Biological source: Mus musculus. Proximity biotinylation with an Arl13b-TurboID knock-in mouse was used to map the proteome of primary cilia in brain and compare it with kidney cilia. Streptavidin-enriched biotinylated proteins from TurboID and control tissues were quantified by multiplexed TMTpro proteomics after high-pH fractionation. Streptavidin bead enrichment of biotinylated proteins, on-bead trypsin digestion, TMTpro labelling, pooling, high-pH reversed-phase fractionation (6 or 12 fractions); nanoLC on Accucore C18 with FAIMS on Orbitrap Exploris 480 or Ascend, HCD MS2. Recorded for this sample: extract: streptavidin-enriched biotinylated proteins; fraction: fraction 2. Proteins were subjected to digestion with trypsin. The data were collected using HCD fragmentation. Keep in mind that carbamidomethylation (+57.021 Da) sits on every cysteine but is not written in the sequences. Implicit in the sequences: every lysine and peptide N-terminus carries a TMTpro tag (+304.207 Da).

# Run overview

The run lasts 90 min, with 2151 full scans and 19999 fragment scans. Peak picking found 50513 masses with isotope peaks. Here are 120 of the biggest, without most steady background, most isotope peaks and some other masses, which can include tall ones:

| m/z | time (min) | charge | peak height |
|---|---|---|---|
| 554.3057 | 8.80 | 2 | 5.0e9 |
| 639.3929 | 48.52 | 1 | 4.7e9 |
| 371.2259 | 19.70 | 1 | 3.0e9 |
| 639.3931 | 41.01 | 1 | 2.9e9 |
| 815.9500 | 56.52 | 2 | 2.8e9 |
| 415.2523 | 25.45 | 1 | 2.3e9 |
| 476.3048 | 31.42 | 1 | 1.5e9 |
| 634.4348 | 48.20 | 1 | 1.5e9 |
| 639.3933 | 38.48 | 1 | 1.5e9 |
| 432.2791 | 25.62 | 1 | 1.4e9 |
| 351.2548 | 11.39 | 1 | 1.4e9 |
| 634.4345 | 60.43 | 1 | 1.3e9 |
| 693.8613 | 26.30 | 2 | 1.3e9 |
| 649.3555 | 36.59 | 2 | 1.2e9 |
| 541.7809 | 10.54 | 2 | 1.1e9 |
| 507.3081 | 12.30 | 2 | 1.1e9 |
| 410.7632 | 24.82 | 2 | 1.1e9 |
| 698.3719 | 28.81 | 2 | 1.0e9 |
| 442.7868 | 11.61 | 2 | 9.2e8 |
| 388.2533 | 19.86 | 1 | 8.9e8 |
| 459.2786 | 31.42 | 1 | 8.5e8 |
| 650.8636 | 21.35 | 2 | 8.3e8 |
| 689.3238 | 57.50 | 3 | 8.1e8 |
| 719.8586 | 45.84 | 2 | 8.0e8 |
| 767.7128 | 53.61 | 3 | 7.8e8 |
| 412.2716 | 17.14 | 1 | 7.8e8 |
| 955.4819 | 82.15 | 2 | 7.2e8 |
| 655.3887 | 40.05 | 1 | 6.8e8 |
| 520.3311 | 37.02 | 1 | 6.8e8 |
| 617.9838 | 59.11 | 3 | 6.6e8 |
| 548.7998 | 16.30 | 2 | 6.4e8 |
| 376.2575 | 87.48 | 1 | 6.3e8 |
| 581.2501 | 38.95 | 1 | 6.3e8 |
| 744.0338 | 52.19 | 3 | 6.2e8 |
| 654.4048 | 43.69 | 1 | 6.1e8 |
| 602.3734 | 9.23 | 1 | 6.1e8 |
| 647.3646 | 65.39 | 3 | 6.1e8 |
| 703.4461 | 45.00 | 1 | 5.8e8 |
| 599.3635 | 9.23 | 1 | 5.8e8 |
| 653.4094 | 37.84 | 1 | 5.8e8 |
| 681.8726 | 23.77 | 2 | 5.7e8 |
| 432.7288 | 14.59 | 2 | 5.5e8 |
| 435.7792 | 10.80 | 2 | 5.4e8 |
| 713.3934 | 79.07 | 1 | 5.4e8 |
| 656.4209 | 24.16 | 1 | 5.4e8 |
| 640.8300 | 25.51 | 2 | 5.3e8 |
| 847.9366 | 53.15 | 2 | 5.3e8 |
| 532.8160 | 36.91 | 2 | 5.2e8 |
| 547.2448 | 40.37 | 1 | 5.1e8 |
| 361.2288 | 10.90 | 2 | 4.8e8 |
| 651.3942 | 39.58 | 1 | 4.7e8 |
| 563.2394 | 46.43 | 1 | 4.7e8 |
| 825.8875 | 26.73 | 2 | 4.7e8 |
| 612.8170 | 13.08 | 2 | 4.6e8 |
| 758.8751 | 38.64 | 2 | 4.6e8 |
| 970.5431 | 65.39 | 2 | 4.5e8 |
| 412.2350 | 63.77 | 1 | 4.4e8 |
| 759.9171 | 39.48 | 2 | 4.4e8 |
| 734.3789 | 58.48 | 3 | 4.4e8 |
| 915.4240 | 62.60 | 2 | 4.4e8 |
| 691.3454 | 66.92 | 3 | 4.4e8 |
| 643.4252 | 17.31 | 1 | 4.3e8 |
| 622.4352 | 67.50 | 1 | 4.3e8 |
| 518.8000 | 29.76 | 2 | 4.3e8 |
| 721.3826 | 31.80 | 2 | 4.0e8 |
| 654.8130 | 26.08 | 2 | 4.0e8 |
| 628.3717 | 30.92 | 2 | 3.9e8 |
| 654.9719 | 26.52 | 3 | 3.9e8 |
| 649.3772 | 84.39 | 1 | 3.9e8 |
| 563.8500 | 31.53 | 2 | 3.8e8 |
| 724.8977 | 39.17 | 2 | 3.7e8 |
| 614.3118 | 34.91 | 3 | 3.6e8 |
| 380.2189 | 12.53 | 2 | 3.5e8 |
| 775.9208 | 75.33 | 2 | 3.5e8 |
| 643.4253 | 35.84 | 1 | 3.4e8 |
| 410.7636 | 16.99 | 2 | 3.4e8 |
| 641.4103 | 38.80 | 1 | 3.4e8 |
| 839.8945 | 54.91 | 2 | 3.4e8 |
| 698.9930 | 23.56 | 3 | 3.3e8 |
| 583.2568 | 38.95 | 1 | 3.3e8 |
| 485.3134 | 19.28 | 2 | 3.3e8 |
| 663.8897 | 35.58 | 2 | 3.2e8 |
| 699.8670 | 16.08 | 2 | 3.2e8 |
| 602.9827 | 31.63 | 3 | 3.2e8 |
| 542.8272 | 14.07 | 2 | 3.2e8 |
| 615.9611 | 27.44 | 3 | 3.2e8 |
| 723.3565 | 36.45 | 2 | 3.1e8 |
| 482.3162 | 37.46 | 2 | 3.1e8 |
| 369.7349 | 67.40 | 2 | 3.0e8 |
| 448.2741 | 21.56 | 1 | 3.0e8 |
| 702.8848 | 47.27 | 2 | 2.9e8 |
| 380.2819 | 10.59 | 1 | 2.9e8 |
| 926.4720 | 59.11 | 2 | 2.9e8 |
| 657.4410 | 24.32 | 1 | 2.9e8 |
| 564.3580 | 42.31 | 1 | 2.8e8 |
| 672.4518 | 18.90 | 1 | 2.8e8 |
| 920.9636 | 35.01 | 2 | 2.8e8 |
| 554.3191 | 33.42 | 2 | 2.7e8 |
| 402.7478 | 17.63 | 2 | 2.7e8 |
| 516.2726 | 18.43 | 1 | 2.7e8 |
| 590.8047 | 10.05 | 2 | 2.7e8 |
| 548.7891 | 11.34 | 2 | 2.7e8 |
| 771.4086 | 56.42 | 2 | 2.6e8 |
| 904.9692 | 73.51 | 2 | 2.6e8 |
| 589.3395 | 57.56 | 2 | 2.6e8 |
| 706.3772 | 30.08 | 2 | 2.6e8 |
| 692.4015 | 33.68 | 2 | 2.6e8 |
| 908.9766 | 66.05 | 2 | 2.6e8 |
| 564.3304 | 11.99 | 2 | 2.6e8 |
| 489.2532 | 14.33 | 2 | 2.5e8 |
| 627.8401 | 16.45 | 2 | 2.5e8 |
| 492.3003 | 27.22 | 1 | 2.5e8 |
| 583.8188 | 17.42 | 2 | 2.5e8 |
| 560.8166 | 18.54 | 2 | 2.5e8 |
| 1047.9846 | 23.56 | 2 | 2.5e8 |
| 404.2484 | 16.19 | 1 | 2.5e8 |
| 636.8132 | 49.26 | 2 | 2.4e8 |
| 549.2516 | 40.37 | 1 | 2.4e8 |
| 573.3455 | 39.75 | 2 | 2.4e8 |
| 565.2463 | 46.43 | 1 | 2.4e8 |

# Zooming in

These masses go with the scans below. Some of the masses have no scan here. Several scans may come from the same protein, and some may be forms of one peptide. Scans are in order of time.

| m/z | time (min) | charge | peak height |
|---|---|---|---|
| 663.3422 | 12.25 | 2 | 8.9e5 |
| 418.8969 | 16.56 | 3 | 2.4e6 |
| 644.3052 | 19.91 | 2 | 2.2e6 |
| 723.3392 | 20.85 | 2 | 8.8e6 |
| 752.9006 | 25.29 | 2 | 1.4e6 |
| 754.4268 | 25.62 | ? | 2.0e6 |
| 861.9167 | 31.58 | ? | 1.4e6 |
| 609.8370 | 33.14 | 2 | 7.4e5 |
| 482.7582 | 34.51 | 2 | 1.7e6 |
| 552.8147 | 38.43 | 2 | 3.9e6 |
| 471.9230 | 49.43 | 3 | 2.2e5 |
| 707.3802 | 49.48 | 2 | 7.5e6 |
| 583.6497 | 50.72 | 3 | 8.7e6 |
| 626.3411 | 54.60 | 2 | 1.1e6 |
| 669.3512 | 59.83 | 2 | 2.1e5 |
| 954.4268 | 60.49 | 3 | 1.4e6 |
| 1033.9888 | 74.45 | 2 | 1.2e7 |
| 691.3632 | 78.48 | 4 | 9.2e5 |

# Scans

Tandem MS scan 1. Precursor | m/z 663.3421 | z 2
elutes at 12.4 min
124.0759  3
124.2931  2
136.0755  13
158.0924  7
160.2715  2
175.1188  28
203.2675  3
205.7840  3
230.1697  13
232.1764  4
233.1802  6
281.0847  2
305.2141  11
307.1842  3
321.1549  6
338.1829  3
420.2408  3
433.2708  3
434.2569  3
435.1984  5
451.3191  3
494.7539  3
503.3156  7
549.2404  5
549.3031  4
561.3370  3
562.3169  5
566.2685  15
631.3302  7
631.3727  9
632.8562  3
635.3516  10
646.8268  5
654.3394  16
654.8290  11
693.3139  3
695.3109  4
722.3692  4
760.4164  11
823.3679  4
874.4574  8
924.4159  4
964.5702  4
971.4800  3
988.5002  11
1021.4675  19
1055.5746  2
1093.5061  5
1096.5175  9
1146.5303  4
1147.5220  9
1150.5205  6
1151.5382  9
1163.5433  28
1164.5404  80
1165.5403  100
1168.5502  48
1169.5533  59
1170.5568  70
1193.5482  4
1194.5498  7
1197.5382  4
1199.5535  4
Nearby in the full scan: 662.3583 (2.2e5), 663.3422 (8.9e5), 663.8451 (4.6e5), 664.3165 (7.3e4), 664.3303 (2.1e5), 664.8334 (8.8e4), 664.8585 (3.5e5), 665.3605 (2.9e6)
Proposed peptide: PTQENNYR, 0.99
From: Sodium-dependent phosphate transporter 2 (Slc20a2, Q80UP8)
Fragment ions:
m/z 136.0755: immonium Y
m/z 158.0924: y1-NH3
m/z 175.1188: y1
m/z 305.2141: whole tag
m/z 321.1549: y2-NH3
m/z 338.1829: y2
m/z 435.1984: y3-NH3
m/z 503.3156: b2
m/z 549.2404: y4-NH3
m/z 566.2685: y4
m/z 631.3727: b3
m/z 654.3394: prec-H2O 2+
m/z 654.8290: prec-NH3 2+
m/z 695.3109: y5
m/z 760.4164: b4
m/z 823.3679: y6
m/z 874.4574: b5
m/z 924.4159: y7
m/z 971.4800: b6-NH3
m/z 988.5002: b6

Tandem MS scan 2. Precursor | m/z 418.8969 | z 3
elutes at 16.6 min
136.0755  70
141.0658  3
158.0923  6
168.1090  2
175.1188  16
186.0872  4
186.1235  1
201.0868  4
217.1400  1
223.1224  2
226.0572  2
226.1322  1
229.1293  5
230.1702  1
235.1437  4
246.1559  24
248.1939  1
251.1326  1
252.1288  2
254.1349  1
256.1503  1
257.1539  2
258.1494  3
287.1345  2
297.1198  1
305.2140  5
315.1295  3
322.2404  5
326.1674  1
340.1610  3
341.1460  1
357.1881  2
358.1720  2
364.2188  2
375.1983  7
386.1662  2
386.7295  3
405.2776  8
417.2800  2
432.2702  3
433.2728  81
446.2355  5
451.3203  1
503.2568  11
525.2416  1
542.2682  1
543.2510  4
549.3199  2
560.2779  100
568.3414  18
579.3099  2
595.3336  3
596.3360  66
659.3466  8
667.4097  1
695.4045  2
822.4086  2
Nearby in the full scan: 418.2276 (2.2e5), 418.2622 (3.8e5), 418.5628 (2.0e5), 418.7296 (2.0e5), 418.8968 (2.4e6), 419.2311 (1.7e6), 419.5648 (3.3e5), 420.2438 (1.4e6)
Proposed peptide: QYVGGAEAR, 0.99
From: Streptavidin (P22629, Streptomyces avidinii), a common contaminant
Fragment ions:
m/z 136.0755: immonium Y
m/z 158.0923: y1-NH3
m/z 175.1188: y1
m/z 186.0872: int(GGA)
m/z 201.0868: int(AE)
m/z 229.1293: y2-NH3
m/z 246.1559: y2
m/z 252.1288: y5 2+
m/z 305.2140: whole tag
m/z 315.1295: int(GGAE)
m/z 357.1881: y3-H2O
m/z 358.1720: y3-NH3
m/z 375.1983: y3
m/z 405.2776: a1
m/z 433.2728: b1
m/z 446.2355: y4
m/z 503.2568: y5
m/z 542.2682: y6-H2O
m/z 543.2510: y6-NH3
m/z 560.2779: y6
m/z 568.3414: a2
m/z 579.3099: b2-NH3
m/z 596.3360: b2
m/z 659.3466: y7
m/z 667.4097: a3
m/z 695.4045: b3
m/z 822.4086: y8

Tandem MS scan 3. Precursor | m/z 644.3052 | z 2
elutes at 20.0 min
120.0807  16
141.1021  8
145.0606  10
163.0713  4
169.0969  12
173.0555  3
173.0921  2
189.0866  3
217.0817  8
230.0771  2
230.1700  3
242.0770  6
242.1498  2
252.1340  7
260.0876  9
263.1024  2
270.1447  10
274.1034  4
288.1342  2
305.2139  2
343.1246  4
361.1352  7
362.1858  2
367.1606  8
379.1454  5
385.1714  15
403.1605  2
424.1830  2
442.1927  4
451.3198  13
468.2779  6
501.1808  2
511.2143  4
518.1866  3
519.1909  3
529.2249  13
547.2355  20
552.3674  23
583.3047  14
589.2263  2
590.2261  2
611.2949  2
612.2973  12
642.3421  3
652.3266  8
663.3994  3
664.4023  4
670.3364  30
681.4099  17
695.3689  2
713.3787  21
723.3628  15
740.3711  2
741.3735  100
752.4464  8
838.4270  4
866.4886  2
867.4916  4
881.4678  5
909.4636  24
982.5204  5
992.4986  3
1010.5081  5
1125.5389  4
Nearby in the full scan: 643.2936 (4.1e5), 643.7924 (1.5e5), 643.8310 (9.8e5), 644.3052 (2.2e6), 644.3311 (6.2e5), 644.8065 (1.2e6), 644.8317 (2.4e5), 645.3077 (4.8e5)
Proposed peptide: YDSAPATDGS, 0.99
From: Streptavidin (P22629, Streptomyces avidinii), a common contaminant
Fragment ions:
m/z 141.1021: int(AP-CO)
m/z 145.0606: y2-H2O
m/z 163.0713: y2
m/z 169.0969: int(AP)
m/z 173.0555: int(DG)
m/z 173.0921: int(AT)
m/z 189.0866: int(TD-CO)
m/z 217.0817: int(TD)
m/z 252.1340: int(PAT-H2O)
m/z 260.0876: y3-H2O
m/z 270.1447: int(PAT)
m/z 274.1034: int(DSA)
m/z 305.2139: whole tag
m/z 361.1352: y4-H2O
m/z 379.1454: y4
m/z 385.1714: int(PATD)
m/z 442.1927: int(PATDG)
m/z 468.2779: b1
m/z 529.2249: y6-H2O
m/z 547.2355: y6
m/z 583.3047: b2
m/z 642.3421: a3
m/z 652.3266: b3-H2O
m/z 670.3364: b3
m/z 713.3787: a4
m/z 723.3628: b4-H2O
m/z 741.3735: b4
m/z 838.4270: b5
m/z 881.4678: a6
m/z 909.4636: b6
m/z 982.5204: a7
m/z 992.4986: b7-H2O
m/z 1010.5081: b7
m/z 1125.5389: b8

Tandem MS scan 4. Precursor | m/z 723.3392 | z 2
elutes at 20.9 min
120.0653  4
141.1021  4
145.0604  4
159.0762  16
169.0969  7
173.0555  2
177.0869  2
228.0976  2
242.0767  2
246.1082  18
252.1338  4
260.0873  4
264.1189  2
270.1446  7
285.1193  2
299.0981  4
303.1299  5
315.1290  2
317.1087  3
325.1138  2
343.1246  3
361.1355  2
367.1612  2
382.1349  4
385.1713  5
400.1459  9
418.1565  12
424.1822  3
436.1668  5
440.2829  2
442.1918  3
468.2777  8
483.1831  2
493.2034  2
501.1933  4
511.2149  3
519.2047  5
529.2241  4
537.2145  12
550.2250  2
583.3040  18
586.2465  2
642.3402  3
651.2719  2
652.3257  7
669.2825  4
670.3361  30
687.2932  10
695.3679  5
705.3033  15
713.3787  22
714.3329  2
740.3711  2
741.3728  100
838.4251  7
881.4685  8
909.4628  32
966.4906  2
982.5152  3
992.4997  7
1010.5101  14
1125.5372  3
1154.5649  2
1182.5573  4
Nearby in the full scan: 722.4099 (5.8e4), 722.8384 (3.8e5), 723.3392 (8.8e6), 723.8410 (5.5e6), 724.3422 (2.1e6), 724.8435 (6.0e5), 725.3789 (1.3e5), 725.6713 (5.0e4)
Compared with scan 3, this peptide measures about 158.07 Da heavier. The peaks in common include scan 3's b1, b2, b3, b4, b5, b6, b7 and b8. Moved by the same mass: scan 3's y4 to 537.2145 (y6 here), y6 to 705.3033 (y8 here).
Proposed peptide: YDSAPATDGSGT, 0.99
From: Streptavidin (P22629, Streptomyces avidinii), a common contaminant
Fragment ions:
m/z 120.0653: y1
m/z 141.1021: int(AP-CO)
m/z 145.0604: int(GS)
m/z 159.0762: y2-H2O
m/z 169.0969: int(AP)
m/z 173.0555: int(DG)
m/z 177.0869: y2
m/z 242.0767: int(DGS-H2O)
m/z 246.1082: y3-H2O
m/z 252.1338: int(PAT-H2O)
m/z 260.0873: int(DGS)
m/z 264.1189: y3
m/z 270.1446: int(PAT)
m/z 303.1299: y4-H2O
m/z 317.1087: int(DGSG)
m/z 361.1355: int(TDGS)
m/z 385.1713: int(PATD)
m/z 418.1565: y5-H2O
m/z 436.1668: y5
m/z 440.2829: a1
m/z 442.1918: int(PATDG)
m/z 468.2777: b1
m/z 519.2047: y6-H2O
m/z 529.2241: int(PATDGS)
m/z 537.2145: y6
m/z 583.3040: b2
m/z 642.3402: a3
m/z 652.3257: b3-H2O
m/z 670.3361: b3
m/z 687.2932: y8-H2O
m/z 705.3033: y8
m/z 713.3787: a4
m/z 714.3329: prec-H2O 2+
m/z 741.3728: b4
m/z 838.4251: b5
m/z 881.4685: a6
m/z 909.4628: b6
m/z 982.5152: a7
m/z 992.4997: b7-H2O
m/z 1010.5101: b7
m/z 1125.5372: b8
m/z 1154.5649: a9
m/z 1182.5573: b9

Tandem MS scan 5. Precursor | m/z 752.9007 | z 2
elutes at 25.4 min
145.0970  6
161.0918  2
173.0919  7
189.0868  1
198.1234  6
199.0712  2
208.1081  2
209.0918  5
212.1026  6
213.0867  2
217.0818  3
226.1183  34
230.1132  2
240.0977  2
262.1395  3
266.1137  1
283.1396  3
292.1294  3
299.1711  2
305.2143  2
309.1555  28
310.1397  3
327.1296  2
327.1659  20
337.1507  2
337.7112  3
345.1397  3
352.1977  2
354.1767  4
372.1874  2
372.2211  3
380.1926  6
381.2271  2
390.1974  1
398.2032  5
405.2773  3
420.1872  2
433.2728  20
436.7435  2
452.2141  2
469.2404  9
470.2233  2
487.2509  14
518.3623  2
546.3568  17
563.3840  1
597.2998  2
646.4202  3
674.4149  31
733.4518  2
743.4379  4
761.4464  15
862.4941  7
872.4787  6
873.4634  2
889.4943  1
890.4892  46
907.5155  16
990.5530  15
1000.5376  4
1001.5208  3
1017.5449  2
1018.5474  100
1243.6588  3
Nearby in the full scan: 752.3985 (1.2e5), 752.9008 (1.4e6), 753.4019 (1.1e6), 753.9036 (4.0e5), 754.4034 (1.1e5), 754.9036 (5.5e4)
Proposed peptide: QLQSEQPQTAA, 0.99
From: V-type proton ATPase subunit H (Atp6v1h, Q8BVE3)
Fragment ions:
m/z 145.0970: int(TA-CO)
m/z 161.0918: y2
m/z 173.0919: int(TA)
m/z 189.0868: int(SE-CO)
m/z 198.1234: int(QP-CO)
m/z 199.0712: int(SE-H2O)
m/z 212.1026: int(QT-H2O)
m/z 217.0818: int(SE)
m/z 226.1183: int(QP)
m/z 230.1132: int(QT)
m/z 262.1395: y3
m/z 305.2143: whole tag
m/z 309.1555: int(PQT-H2O)
m/z 327.1296: int(QSE-H2O)
m/z 327.1659: int(PQT)
m/z 345.1397: int(QSE)
m/z 354.1767: int(QPQ)
m/z 372.1874: y4-H2O
m/z 390.1974: y4
m/z 398.2032: int(PQTA)
m/z 405.2773: a1
m/z 433.2728: b1
m/z 469.2404: y5-H2O
m/z 470.2233: y5-NH3
m/z 487.2509: y5
m/z 518.3623: a2
m/z 546.3568: b2
m/z 597.2998: y6-H2O
m/z 646.4202: a3
m/z 674.4149: b3
m/z 733.4518: a4
m/z 743.4379: b4-H2O
m/z 761.4464: b4
m/z 862.4941: a5
m/z 872.4787: b5-H2O
m/z 873.4634: b5-NH3
m/z 890.4892: b5
m/z 990.5530: a6
m/z 1000.5376: b6-H2O
m/z 1001.5208: b6-NH3
m/z 1018.5474: b6
m/z 1243.6588: b8

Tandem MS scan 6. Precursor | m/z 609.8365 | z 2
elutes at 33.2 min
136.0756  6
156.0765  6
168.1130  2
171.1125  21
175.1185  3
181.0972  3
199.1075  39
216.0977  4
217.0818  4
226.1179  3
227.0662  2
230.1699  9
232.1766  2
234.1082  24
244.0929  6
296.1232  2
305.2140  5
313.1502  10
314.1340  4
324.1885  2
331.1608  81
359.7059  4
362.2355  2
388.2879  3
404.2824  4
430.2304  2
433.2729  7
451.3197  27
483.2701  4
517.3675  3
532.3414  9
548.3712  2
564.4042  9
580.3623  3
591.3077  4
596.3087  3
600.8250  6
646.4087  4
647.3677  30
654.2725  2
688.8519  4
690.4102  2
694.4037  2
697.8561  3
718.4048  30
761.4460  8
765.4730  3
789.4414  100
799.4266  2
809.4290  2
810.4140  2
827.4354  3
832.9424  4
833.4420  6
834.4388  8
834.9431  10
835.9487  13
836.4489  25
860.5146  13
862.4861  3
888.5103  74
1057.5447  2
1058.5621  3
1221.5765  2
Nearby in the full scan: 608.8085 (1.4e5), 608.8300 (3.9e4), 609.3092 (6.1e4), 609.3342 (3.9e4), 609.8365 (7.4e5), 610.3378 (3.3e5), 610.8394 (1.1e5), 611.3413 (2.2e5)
Proposed peptide: GAVDAAVPTN, 0.99
From: V-type proton ATPase subunit H (Atp6v1h, Q8BVE3)
Fragment ions:
m/z 171.1125: int(AV)
m/z 181.0972: int(PT-H2O)
m/z 199.1075: int(PT)
m/z 216.0977: y2-H2O
m/z 217.0818: y2-NH3
m/z 234.1082: y2
m/z 305.2140: whole tag
m/z 313.1502: y3-H2O
m/z 314.1340: y3-NH3
m/z 331.1608: y3
m/z 362.2355: b1
m/z 430.2304: y4
m/z 433.2729: b2
m/z 532.3414: b3
m/z 600.8250: prec-H2O 2+
m/z 647.3677: b4
m/z 690.4102: a5
m/z 718.4048: b5
m/z 761.4460: a6
m/z 789.4414: b6
m/z 860.5146: a7
m/z 888.5103: b7

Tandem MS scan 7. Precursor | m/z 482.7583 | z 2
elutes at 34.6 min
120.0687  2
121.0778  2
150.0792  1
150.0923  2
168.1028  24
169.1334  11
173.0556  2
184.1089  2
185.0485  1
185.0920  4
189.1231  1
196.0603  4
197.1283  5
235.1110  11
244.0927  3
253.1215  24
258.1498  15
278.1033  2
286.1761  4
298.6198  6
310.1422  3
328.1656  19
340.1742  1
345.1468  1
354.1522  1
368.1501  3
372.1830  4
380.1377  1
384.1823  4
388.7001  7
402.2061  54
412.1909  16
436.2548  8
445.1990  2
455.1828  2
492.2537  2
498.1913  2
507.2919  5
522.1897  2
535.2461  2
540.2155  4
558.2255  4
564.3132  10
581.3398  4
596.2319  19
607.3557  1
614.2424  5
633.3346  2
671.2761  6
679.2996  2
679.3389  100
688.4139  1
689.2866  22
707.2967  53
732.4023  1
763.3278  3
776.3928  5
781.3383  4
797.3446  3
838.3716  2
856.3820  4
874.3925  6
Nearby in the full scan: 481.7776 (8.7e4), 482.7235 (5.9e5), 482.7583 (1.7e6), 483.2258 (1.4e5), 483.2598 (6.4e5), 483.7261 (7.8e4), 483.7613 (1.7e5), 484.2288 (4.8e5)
Proposed peptide: MAGDPVA, 0.90
From: Serine/threonine-protein phosphatase 2A 65 kDa regulatory subunit A alpha isoform (Ppp2r1a, Q76MZ3)
Fragment ions:
m/z 189.1231: y2
m/z 244.0927: int(AGD)
m/z 286.1761: y3
m/z 436.2548: b1
m/z 507.2919: b2
m/z 564.3132: b3
m/z 679.3389: b4
m/z 776.3928: b5

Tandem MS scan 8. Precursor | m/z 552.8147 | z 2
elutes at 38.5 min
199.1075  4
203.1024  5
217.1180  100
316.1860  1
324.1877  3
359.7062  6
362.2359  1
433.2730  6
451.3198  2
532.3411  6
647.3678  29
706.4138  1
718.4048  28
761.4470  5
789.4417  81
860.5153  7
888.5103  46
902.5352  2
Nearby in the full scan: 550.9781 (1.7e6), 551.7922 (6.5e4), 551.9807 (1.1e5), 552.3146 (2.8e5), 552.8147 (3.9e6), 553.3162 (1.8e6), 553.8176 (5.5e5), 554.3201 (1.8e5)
Relative to scan 6, this peptide measures about 114.04 Da lighter. Recurring here: scan 6's b1, b2, b3, b4, b5, b6 and b7. Moved by the same mass: scan 6's y3 to 217.1180 (y2 here), y4 to 316.1860 (y3 here).
Proposed peptide: GAVDAAVPT, 0.99
From: V-type proton ATPase subunit H (Atp6v1h, Q8BVE3)
Fragment ions:
m/z 199.1075: y2-H2O
m/z 217.1180: y2
m/z 316.1860: y3
m/z 362.2359: b1
m/z 433.2730: b2
m/z 532.3411: b3
m/z 647.3678: b4
m/z 718.4048: b5
m/z 761.4470: a6
m/z 789.4417: b6
m/z 860.5153: a7
m/z 888.5103: b7

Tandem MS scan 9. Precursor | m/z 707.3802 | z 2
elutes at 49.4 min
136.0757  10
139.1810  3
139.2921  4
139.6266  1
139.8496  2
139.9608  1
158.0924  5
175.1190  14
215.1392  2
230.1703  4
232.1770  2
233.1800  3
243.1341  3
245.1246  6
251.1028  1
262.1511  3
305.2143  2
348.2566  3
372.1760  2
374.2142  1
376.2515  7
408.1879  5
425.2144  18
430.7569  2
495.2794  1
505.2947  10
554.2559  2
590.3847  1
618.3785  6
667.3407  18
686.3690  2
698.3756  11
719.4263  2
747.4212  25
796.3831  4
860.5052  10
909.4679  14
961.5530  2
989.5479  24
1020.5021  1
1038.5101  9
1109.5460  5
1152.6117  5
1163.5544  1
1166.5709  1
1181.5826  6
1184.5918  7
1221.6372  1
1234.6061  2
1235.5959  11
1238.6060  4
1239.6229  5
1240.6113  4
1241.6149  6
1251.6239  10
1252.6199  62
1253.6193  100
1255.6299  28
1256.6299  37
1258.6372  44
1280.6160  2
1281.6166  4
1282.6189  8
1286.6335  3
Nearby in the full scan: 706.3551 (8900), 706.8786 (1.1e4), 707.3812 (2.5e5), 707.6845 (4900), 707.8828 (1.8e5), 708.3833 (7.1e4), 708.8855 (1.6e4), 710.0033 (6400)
Proposed peptide: AEIELEYSR, 0.99
From: SLIT-ROBO Rho GTPase-activating protein 3 (Srgap3, Q812A2)
Fragment ions:
m/z 136.0757: immonium Y
m/z 158.0924: y1-NH3
m/z 175.1190: y1
m/z 245.1246: y2-NH3
m/z 262.1511: y2
m/z 305.2143: whole tag
m/z 348.2566: a1
m/z 372.1760: int(EIE)
m/z 376.2515: b1
m/z 408.1879: y3-NH3
m/z 425.2144: y3
m/z 505.2947: b2
m/z 554.2559: y4
m/z 590.3847: a3
m/z 618.3785: b3
m/z 667.3407: y5
m/z 698.3756: prec-H2O 2+
m/z 719.4263: a4
m/z 747.4212: b4
m/z 796.3831: y6
m/z 860.5052: b5
m/z 909.4679: y7
m/z 961.5530: a6
m/z 989.5479: b6
m/z 1020.5021: y8-H2O
m/z 1038.5101: y8
m/z 1152.6117: b7
m/z 1221.6372: b8-H2O

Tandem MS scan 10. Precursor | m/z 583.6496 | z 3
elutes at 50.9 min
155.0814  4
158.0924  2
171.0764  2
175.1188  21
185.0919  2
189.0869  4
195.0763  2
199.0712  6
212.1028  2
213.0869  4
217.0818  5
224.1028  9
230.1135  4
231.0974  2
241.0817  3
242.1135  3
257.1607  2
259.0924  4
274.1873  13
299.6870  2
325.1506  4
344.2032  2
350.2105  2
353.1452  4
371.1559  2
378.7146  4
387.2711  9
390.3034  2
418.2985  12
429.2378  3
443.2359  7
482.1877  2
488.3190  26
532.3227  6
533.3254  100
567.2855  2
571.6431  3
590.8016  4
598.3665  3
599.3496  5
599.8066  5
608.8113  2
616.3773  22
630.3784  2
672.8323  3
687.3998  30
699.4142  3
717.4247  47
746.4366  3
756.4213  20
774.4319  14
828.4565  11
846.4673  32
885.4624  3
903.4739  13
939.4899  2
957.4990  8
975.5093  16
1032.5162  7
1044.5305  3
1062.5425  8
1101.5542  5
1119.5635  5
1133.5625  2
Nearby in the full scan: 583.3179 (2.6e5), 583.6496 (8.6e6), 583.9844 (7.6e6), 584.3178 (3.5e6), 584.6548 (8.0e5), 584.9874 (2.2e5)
Proposed peptide: LDPGSEETQTLVR, 0.99
From: Elongation factor 1-gamma (Eef1g, Q9D8N0)
Fragment ions:
m/z 155.0814: int(PG)
m/z 158.0924: y1-NH3
m/z 175.1188: y1
m/z 185.0919: int(DP-CO)
m/z 189.0869: int(SE-CO)
m/z 199.0712: int(SE-H2O)
m/z 212.1028: int(TQ-H2O)
m/z 213.0869: int(DP)
m/z 217.0818: int(SE)
m/z 224.1028: int(PGS-H2O)
m/z 230.1135: int(TQ)
m/z 231.0974: int(ET)
m/z 241.0817: int(EE-H2O)
m/z 242.1135: int(PGS)
m/z 257.1607: y2-NH3
m/z 259.0924: int(EE)
m/z 274.1873: y2
m/z 299.6870: y5-H2O 2+
m/z 350.2105: y6-H2O 2+
m/z 371.1559: int(PGSE)
m/z 387.2711: y3
m/z 390.3034: a1
m/z 418.2985: b1
m/z 488.3190: y4
m/z 533.3254: b2
m/z 598.3665: y5-H2O
m/z 599.3496: y5-NH3
m/z 599.8066: y11-H2O 2+
m/z 608.8113: y11 2+
m/z 616.3773: y5
m/z 630.3784: b3
m/z 687.3998: b4
m/z 699.4142: y6-H2O
m/z 717.4247: y6
m/z 746.4366: a5
m/z 756.4213: b5-H2O
m/z 774.4319: b5
m/z 828.4565: y7-H2O
m/z 846.4673: y7
m/z 885.4624: b6-H2O
m/z 903.4739: b6
m/z 957.4990: y8-H2O
m/z 975.5093: y8
m/z 1032.5162: b7
m/z 1044.5305: y9-H2O
m/z 1062.5425: y9
m/z 1101.5542: y10-H2O
m/z 1119.5635: y10
m/z 1133.5625: b8

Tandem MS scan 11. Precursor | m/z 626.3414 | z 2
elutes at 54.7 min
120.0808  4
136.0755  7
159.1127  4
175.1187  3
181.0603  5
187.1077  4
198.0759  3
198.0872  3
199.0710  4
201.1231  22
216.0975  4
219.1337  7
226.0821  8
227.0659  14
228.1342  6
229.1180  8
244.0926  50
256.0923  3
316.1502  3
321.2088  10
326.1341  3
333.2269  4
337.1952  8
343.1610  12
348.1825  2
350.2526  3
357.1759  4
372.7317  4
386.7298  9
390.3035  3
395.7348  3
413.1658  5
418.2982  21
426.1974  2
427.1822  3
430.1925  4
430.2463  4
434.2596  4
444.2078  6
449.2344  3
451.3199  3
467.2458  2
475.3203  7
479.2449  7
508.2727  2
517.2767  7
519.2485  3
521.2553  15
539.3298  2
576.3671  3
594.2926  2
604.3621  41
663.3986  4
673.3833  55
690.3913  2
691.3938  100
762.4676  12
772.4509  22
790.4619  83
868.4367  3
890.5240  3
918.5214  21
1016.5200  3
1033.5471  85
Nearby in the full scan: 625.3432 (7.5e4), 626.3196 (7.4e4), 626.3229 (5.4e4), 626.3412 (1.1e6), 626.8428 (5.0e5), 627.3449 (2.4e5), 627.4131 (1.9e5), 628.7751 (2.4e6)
Proposed peptide: LGESVQDLS, 0.99
From: V-type proton ATPase subunit H (Atp6v1h, Q8BVE3)
Fragment ions:
m/z 159.1127: int(SV-CO)
m/z 187.1077: int(SV)
m/z 201.1231: y2-H2O
m/z 216.0975: int(QD-CO)
m/z 219.1337: y2
m/z 228.1342: int(VQ)
m/z 229.1180: int(DL)
m/z 244.0926: int(QD)
m/z 316.1502: y3-H2O
m/z 343.1610: int(VQD)
m/z 357.1759: int(QDL)
m/z 390.3035: a1
m/z 418.2982: b1
m/z 430.1925: int(SVQD)
m/z 444.2078: y4-H2O
m/z 475.3203: b2
m/z 576.3671: a3
m/z 604.3621: b3
m/z 663.3986: a4
m/z 673.3833: b4-H2O
m/z 691.3938: b4
m/z 762.4676: a5
m/z 772.4509: b5-H2O
m/z 790.4619: b5
m/z 890.5240: a6
m/z 918.5214: b6
m/z 1016.5200: b7-NH3
m/z 1033.5471: b7

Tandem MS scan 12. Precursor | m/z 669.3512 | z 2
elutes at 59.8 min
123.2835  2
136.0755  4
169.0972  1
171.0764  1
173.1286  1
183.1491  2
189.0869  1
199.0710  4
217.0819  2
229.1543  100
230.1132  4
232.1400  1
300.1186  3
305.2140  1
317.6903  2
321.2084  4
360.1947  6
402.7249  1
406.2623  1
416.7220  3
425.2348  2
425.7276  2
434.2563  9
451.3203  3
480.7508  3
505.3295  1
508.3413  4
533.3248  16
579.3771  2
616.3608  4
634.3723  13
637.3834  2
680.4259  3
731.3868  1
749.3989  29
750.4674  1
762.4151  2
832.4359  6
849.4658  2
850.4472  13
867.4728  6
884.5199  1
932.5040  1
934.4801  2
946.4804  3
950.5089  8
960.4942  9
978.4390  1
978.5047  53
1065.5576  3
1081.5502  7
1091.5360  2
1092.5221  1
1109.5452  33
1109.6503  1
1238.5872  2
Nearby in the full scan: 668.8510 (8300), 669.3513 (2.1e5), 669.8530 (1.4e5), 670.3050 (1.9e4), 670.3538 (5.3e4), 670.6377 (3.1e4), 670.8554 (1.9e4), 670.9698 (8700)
Proposed peptide: EVTDTQMPL, 0.99
From: Importin-9 (Ipo9, Q91YE6)
Fragment ions:
m/z 189.0869: int(TD-CO)
m/z 199.0710: int(TD-H2O)
m/z 217.0819: int(TD)
m/z 229.1543: y2
m/z 230.1132: int(TQ)
m/z 305.2140: whole tag
m/z 360.1947: y3
m/z 406.2623: a1
m/z 434.2563: b1
m/z 505.3295: a2
m/z 533.3248: b2
m/z 616.3608: b3-H2O
m/z 634.3723: b3
m/z 731.3868: b4-H2O
m/z 749.3989: b4
m/z 832.4359: b5-H2O
m/z 850.4472: b5
m/z 950.5089: a6
m/z 960.4942: b6-H2O
m/z 978.5047: b6
m/z 1081.5502: a7
m/z 1091.5360: b7-H2O
m/z 1092.5221: b7-NH3
m/z 1109.5452: b7

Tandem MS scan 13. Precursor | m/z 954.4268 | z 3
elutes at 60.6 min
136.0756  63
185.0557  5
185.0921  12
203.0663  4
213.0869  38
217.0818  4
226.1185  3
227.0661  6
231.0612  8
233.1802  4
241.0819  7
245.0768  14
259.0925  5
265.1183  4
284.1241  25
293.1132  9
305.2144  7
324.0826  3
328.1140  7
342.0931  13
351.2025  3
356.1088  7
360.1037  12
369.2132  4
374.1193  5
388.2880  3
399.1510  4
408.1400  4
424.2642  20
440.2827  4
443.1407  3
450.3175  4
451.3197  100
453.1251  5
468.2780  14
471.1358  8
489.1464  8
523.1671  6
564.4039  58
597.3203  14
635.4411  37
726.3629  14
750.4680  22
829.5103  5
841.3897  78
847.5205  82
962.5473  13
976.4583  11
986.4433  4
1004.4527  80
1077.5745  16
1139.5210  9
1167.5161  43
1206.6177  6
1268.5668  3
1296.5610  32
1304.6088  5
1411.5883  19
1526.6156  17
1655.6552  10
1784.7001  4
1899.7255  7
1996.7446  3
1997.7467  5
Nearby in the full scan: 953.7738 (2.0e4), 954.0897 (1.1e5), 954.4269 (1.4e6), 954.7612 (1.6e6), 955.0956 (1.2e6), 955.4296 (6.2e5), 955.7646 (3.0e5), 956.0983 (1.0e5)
Proposed peptide: YEEDYYEDDEEDDPDALK, 0.99
From: Importin-9 (Ipo9, Q91YE6)
Fragment ions:
m/z 136.0756: immonium Y
m/z 185.0921: int(DP-CO)
m/z 203.0663: int(DD-CO)
m/z 213.0869: int(DP)
m/z 217.0818: int(ED-CO)
m/z 227.0661: int(ED-H2O)
m/z 231.0612: int(DD)
m/z 241.0819: int(EE-H2O)
m/z 245.0768: int(ED)
m/z 259.0925: int(EE)
m/z 265.1183: int(YE-CO)
m/z 284.1241: int(PDA)
m/z 293.1132: int(YE)
m/z 305.2144: whole tag
m/z 328.1140: int(DDP)
m/z 342.0931: int(EDD-H2O)
m/z 356.1088: int(EED-H2O)
m/z 360.1037: int(EDD)
m/z 374.1193: int(EED)
m/z 399.1510: int(DPDA)
m/z 408.1400: int(EDY)
m/z 424.2642: y5 2+
m/z 440.2827: a1
m/z 443.1407: int(DDPD)
m/z 451.3197: y1
m/z 468.2780: b1
m/z 489.1464: int(EDDE)
m/z 523.1671: int(YEDD)
m/z 564.4039: y2
m/z 597.3203: b2
m/z 635.4411: y3
m/z 726.3629: b3
m/z 750.4680: y4
m/z 829.5103: y5-H2O
m/z 841.3897: b4
m/z 847.5205: y5
m/z 962.5473: y6
m/z 976.4583: a5
m/z 986.4433: b5-H2O
m/z 1004.4527: b5
m/z 1077.5745: y7
m/z 1139.5210: a6
m/z 1167.5161: b6
m/z 1206.6177: y8
m/z 1268.5668: a7
m/z 1296.5610: b7
m/z 1411.5883: b8
m/z 1526.6156: b9
m/z 1655.6552: b10
m/z 1784.7001: b11
m/z 1899.7255: b12
m/z 1996.7446: b13-H2O
m/z 1997.7467: b13-H2O isotope

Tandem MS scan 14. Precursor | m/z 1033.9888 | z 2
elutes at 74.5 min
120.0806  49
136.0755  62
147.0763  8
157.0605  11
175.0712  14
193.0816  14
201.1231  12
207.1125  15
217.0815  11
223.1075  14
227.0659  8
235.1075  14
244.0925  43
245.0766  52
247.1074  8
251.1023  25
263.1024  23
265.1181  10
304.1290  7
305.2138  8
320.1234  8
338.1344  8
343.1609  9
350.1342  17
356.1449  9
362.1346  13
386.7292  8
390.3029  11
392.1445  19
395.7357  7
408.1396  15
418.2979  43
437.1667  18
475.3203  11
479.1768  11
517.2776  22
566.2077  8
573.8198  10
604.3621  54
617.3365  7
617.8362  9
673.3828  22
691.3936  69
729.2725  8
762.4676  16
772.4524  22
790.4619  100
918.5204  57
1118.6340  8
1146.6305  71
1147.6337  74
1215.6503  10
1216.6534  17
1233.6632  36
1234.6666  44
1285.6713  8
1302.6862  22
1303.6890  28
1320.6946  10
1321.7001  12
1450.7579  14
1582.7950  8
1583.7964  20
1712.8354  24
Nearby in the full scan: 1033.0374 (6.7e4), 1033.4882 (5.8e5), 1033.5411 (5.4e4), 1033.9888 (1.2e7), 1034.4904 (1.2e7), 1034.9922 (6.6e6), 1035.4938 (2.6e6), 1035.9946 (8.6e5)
Relative to scan 11, the neutral mass is about 815.29 Da heavier. Shared peaks include that scan's b1, b2, b3, b4, b5 and b6.
Proposed peptide: LGESVQDLSSFDEYSS, 0.99
From: V-type proton ATPase subunit H (Atp6v1h, Q8BVE3)
Fragment ions:
m/z 120.0806: immonium F
m/z 136.0755: immonium Y
m/z 175.0712: y2-H2O
m/z 193.0816: y2
m/z 201.1231: int(LS)
m/z 207.1125: int(SF-CO)
m/z 217.0815: int(ES)
m/z 223.1075: int(YS-CO)
m/z 227.0659: int(DE-H2O)
m/z 235.1075: int(SF)
m/z 244.0925: int(QD)
m/z 245.0766: int(DE)
m/z 251.1023: int(YS)
m/z 263.1024: int(FD)
m/z 305.2138: whole tag
m/z 338.1344: y3-H2O
m/z 343.1609: int(VQD)
m/z 350.1342: int(SFD)
m/z 356.1449: y3
m/z 390.3029: a1
m/z 392.1445: int(FDE)
m/z 408.1396: int(DEY)
m/z 418.2979: b1
m/z 437.1667: int(SSFD)
m/z 475.3203: b2
m/z 479.1768: int(SFDE)
m/z 604.3621: b3
m/z 673.3828: b4-H2O
m/z 691.3936: b4
m/z 729.2725: y6-H2O
m/z 762.4676: a5
m/z 772.4524: b5-H2O
m/z 790.4619: b5
m/z 918.5204: b6
m/z 1118.6340: a8
m/z 1146.6305: b8
m/z 1147.6337: b8 isotope
m/z 1215.6503: b9-H2O
m/z 1233.6632: b9
m/z 1234.6666: b9 isotope
m/z 1302.6862: b10-H2O
m/z 1303.6890: b10-H2O isotope
m/z 1320.6946: b10
m/z 1321.7001: b10 isotope
m/z 1582.7950: b12

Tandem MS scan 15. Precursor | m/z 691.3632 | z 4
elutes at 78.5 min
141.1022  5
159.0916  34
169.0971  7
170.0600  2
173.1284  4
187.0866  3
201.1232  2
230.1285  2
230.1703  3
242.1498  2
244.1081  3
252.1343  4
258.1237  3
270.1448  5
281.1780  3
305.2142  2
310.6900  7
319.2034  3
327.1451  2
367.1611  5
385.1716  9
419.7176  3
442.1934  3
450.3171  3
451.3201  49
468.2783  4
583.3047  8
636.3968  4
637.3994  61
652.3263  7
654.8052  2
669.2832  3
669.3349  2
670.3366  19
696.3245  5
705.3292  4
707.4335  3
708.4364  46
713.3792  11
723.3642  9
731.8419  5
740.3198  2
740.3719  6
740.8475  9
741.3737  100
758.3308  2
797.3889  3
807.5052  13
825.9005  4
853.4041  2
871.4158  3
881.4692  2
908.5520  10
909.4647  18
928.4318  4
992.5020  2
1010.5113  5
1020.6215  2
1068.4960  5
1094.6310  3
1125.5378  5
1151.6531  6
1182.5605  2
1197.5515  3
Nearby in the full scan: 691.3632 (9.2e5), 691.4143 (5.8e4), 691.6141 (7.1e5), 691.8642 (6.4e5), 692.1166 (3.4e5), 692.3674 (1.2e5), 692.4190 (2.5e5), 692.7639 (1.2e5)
Relative to scan 4, the neutral mass is about 1316.76 Da heavier. Recurring here: scan 4's b1, b2, b3, b4, b6, b7, b8 and b9.
Proposed peptide: YDSAPATDGSGTALGWTVAWK, 0.99
From: Streptavidin (P22629, Streptomyces avidinii), a common contaminant
Fragment ions:
m/z 141.1022: int(AP-CO)
m/z 159.0916: immonium W
m/z 169.0971: int(AP)
m/z 173.1284: int(TV-CO)
m/z 201.1232: int(TV)
m/z 230.1285: int(AW-CO)
m/z 242.1498: int(ALG)
m/z 244.1081: int(GW)
m/z 252.1343: int(PAT-H2O)
m/z 258.1237: int(AW)
m/z 270.1448: int(PAT)
m/z 305.2142: whole tag
m/z 310.6900: y2-NH3 2+
m/z 319.2034: y2 2+
m/z 385.1716: int(PATD)
m/z 442.1934: int(PATDG)
m/z 451.3201: y1
m/z 468.2783: b1
m/z 583.3047: b2
m/z 637.3994: y2
m/z 652.3263: b3-H2O
m/z 670.3366: b3
m/z 708.4364: y3
m/z 713.3792: a4
m/z 723.3642: b4-H2O
m/z 741.3737: b4
m/z 807.5052: y4
m/z 881.4692: a6
m/z 908.5520: y5
m/z 909.4647: b6
m/z 992.5020: b7-H2O
m/z 1010.5113: b7
m/z 1094.6310: y6
m/z 1125.5378: b8
m/z 1151.6531: y7
m/z 1182.5605: b9

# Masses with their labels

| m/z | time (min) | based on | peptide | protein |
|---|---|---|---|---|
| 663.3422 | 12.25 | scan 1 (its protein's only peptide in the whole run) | PTQENNYR | Slc20a2 (rests on one peptide) |
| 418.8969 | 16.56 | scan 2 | QYVGGAEAR | Streptavidin (P22629) of Streptomyces avidinii, a contaminant |
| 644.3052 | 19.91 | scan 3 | YDSAPATDGS | Streptavidin (P22629) of Streptomyces avidinii, a contaminant |
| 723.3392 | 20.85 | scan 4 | YDSAPATDGSGT | Streptavidin (P22629) of Streptomyces avidinii, a contaminant |
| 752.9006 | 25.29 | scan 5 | QLQSEQPQTAA | Atp6v1h |
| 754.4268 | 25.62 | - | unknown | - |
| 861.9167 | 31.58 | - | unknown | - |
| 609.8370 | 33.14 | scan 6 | GAVDAAVPTN | Atp6v1h |
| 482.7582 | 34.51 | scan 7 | MAGDPVA | Ppp2r1a |
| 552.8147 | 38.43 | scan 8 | GAVDAAVPT | Atp6v1h |
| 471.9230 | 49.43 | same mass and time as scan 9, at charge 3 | AEIELEYSR | Srgap3 |
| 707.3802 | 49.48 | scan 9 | AEIELEYSR | Srgap3 |
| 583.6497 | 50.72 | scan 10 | LDPGSEETQTLVR | Eef1g |
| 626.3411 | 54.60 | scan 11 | LGESVQDLS | Atp6v1h |
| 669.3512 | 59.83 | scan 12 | EVTDTQMPL | Ipo9 |
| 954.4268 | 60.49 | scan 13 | YEEDYYEDDEEDDPDALK | Ipo9 |
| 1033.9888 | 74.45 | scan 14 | LGESVQDLSSFDEYSS | Atp6v1h |
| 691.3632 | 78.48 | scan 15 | YDSAPATDGSGTALGWTVAWK | Streptavidin (P22629) of Streptomyces avidinii, a contaminant |

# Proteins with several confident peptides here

- Scans 2, 3, 4 and 15: 4 peptides of Streptavidin (P22629, Streptomyces avidinii), a common contaminant. These scans cover residues 84-104 and 119-127 of its 183 residues.
- Scans 5, 6, 8, 11 and 14: 5 peptides of V-type proton ATPase subunit H (Atp6v1h, Q8BVE3). These scans cover residues 8-17, 342-357 and 470-480 of its 483 residues.
- Scans 12 and 13: 2 peptides of Importin-9 (Ipo9, Q91YE6). These scans cover residues 176-184 and 979-996 of its 1041 residues.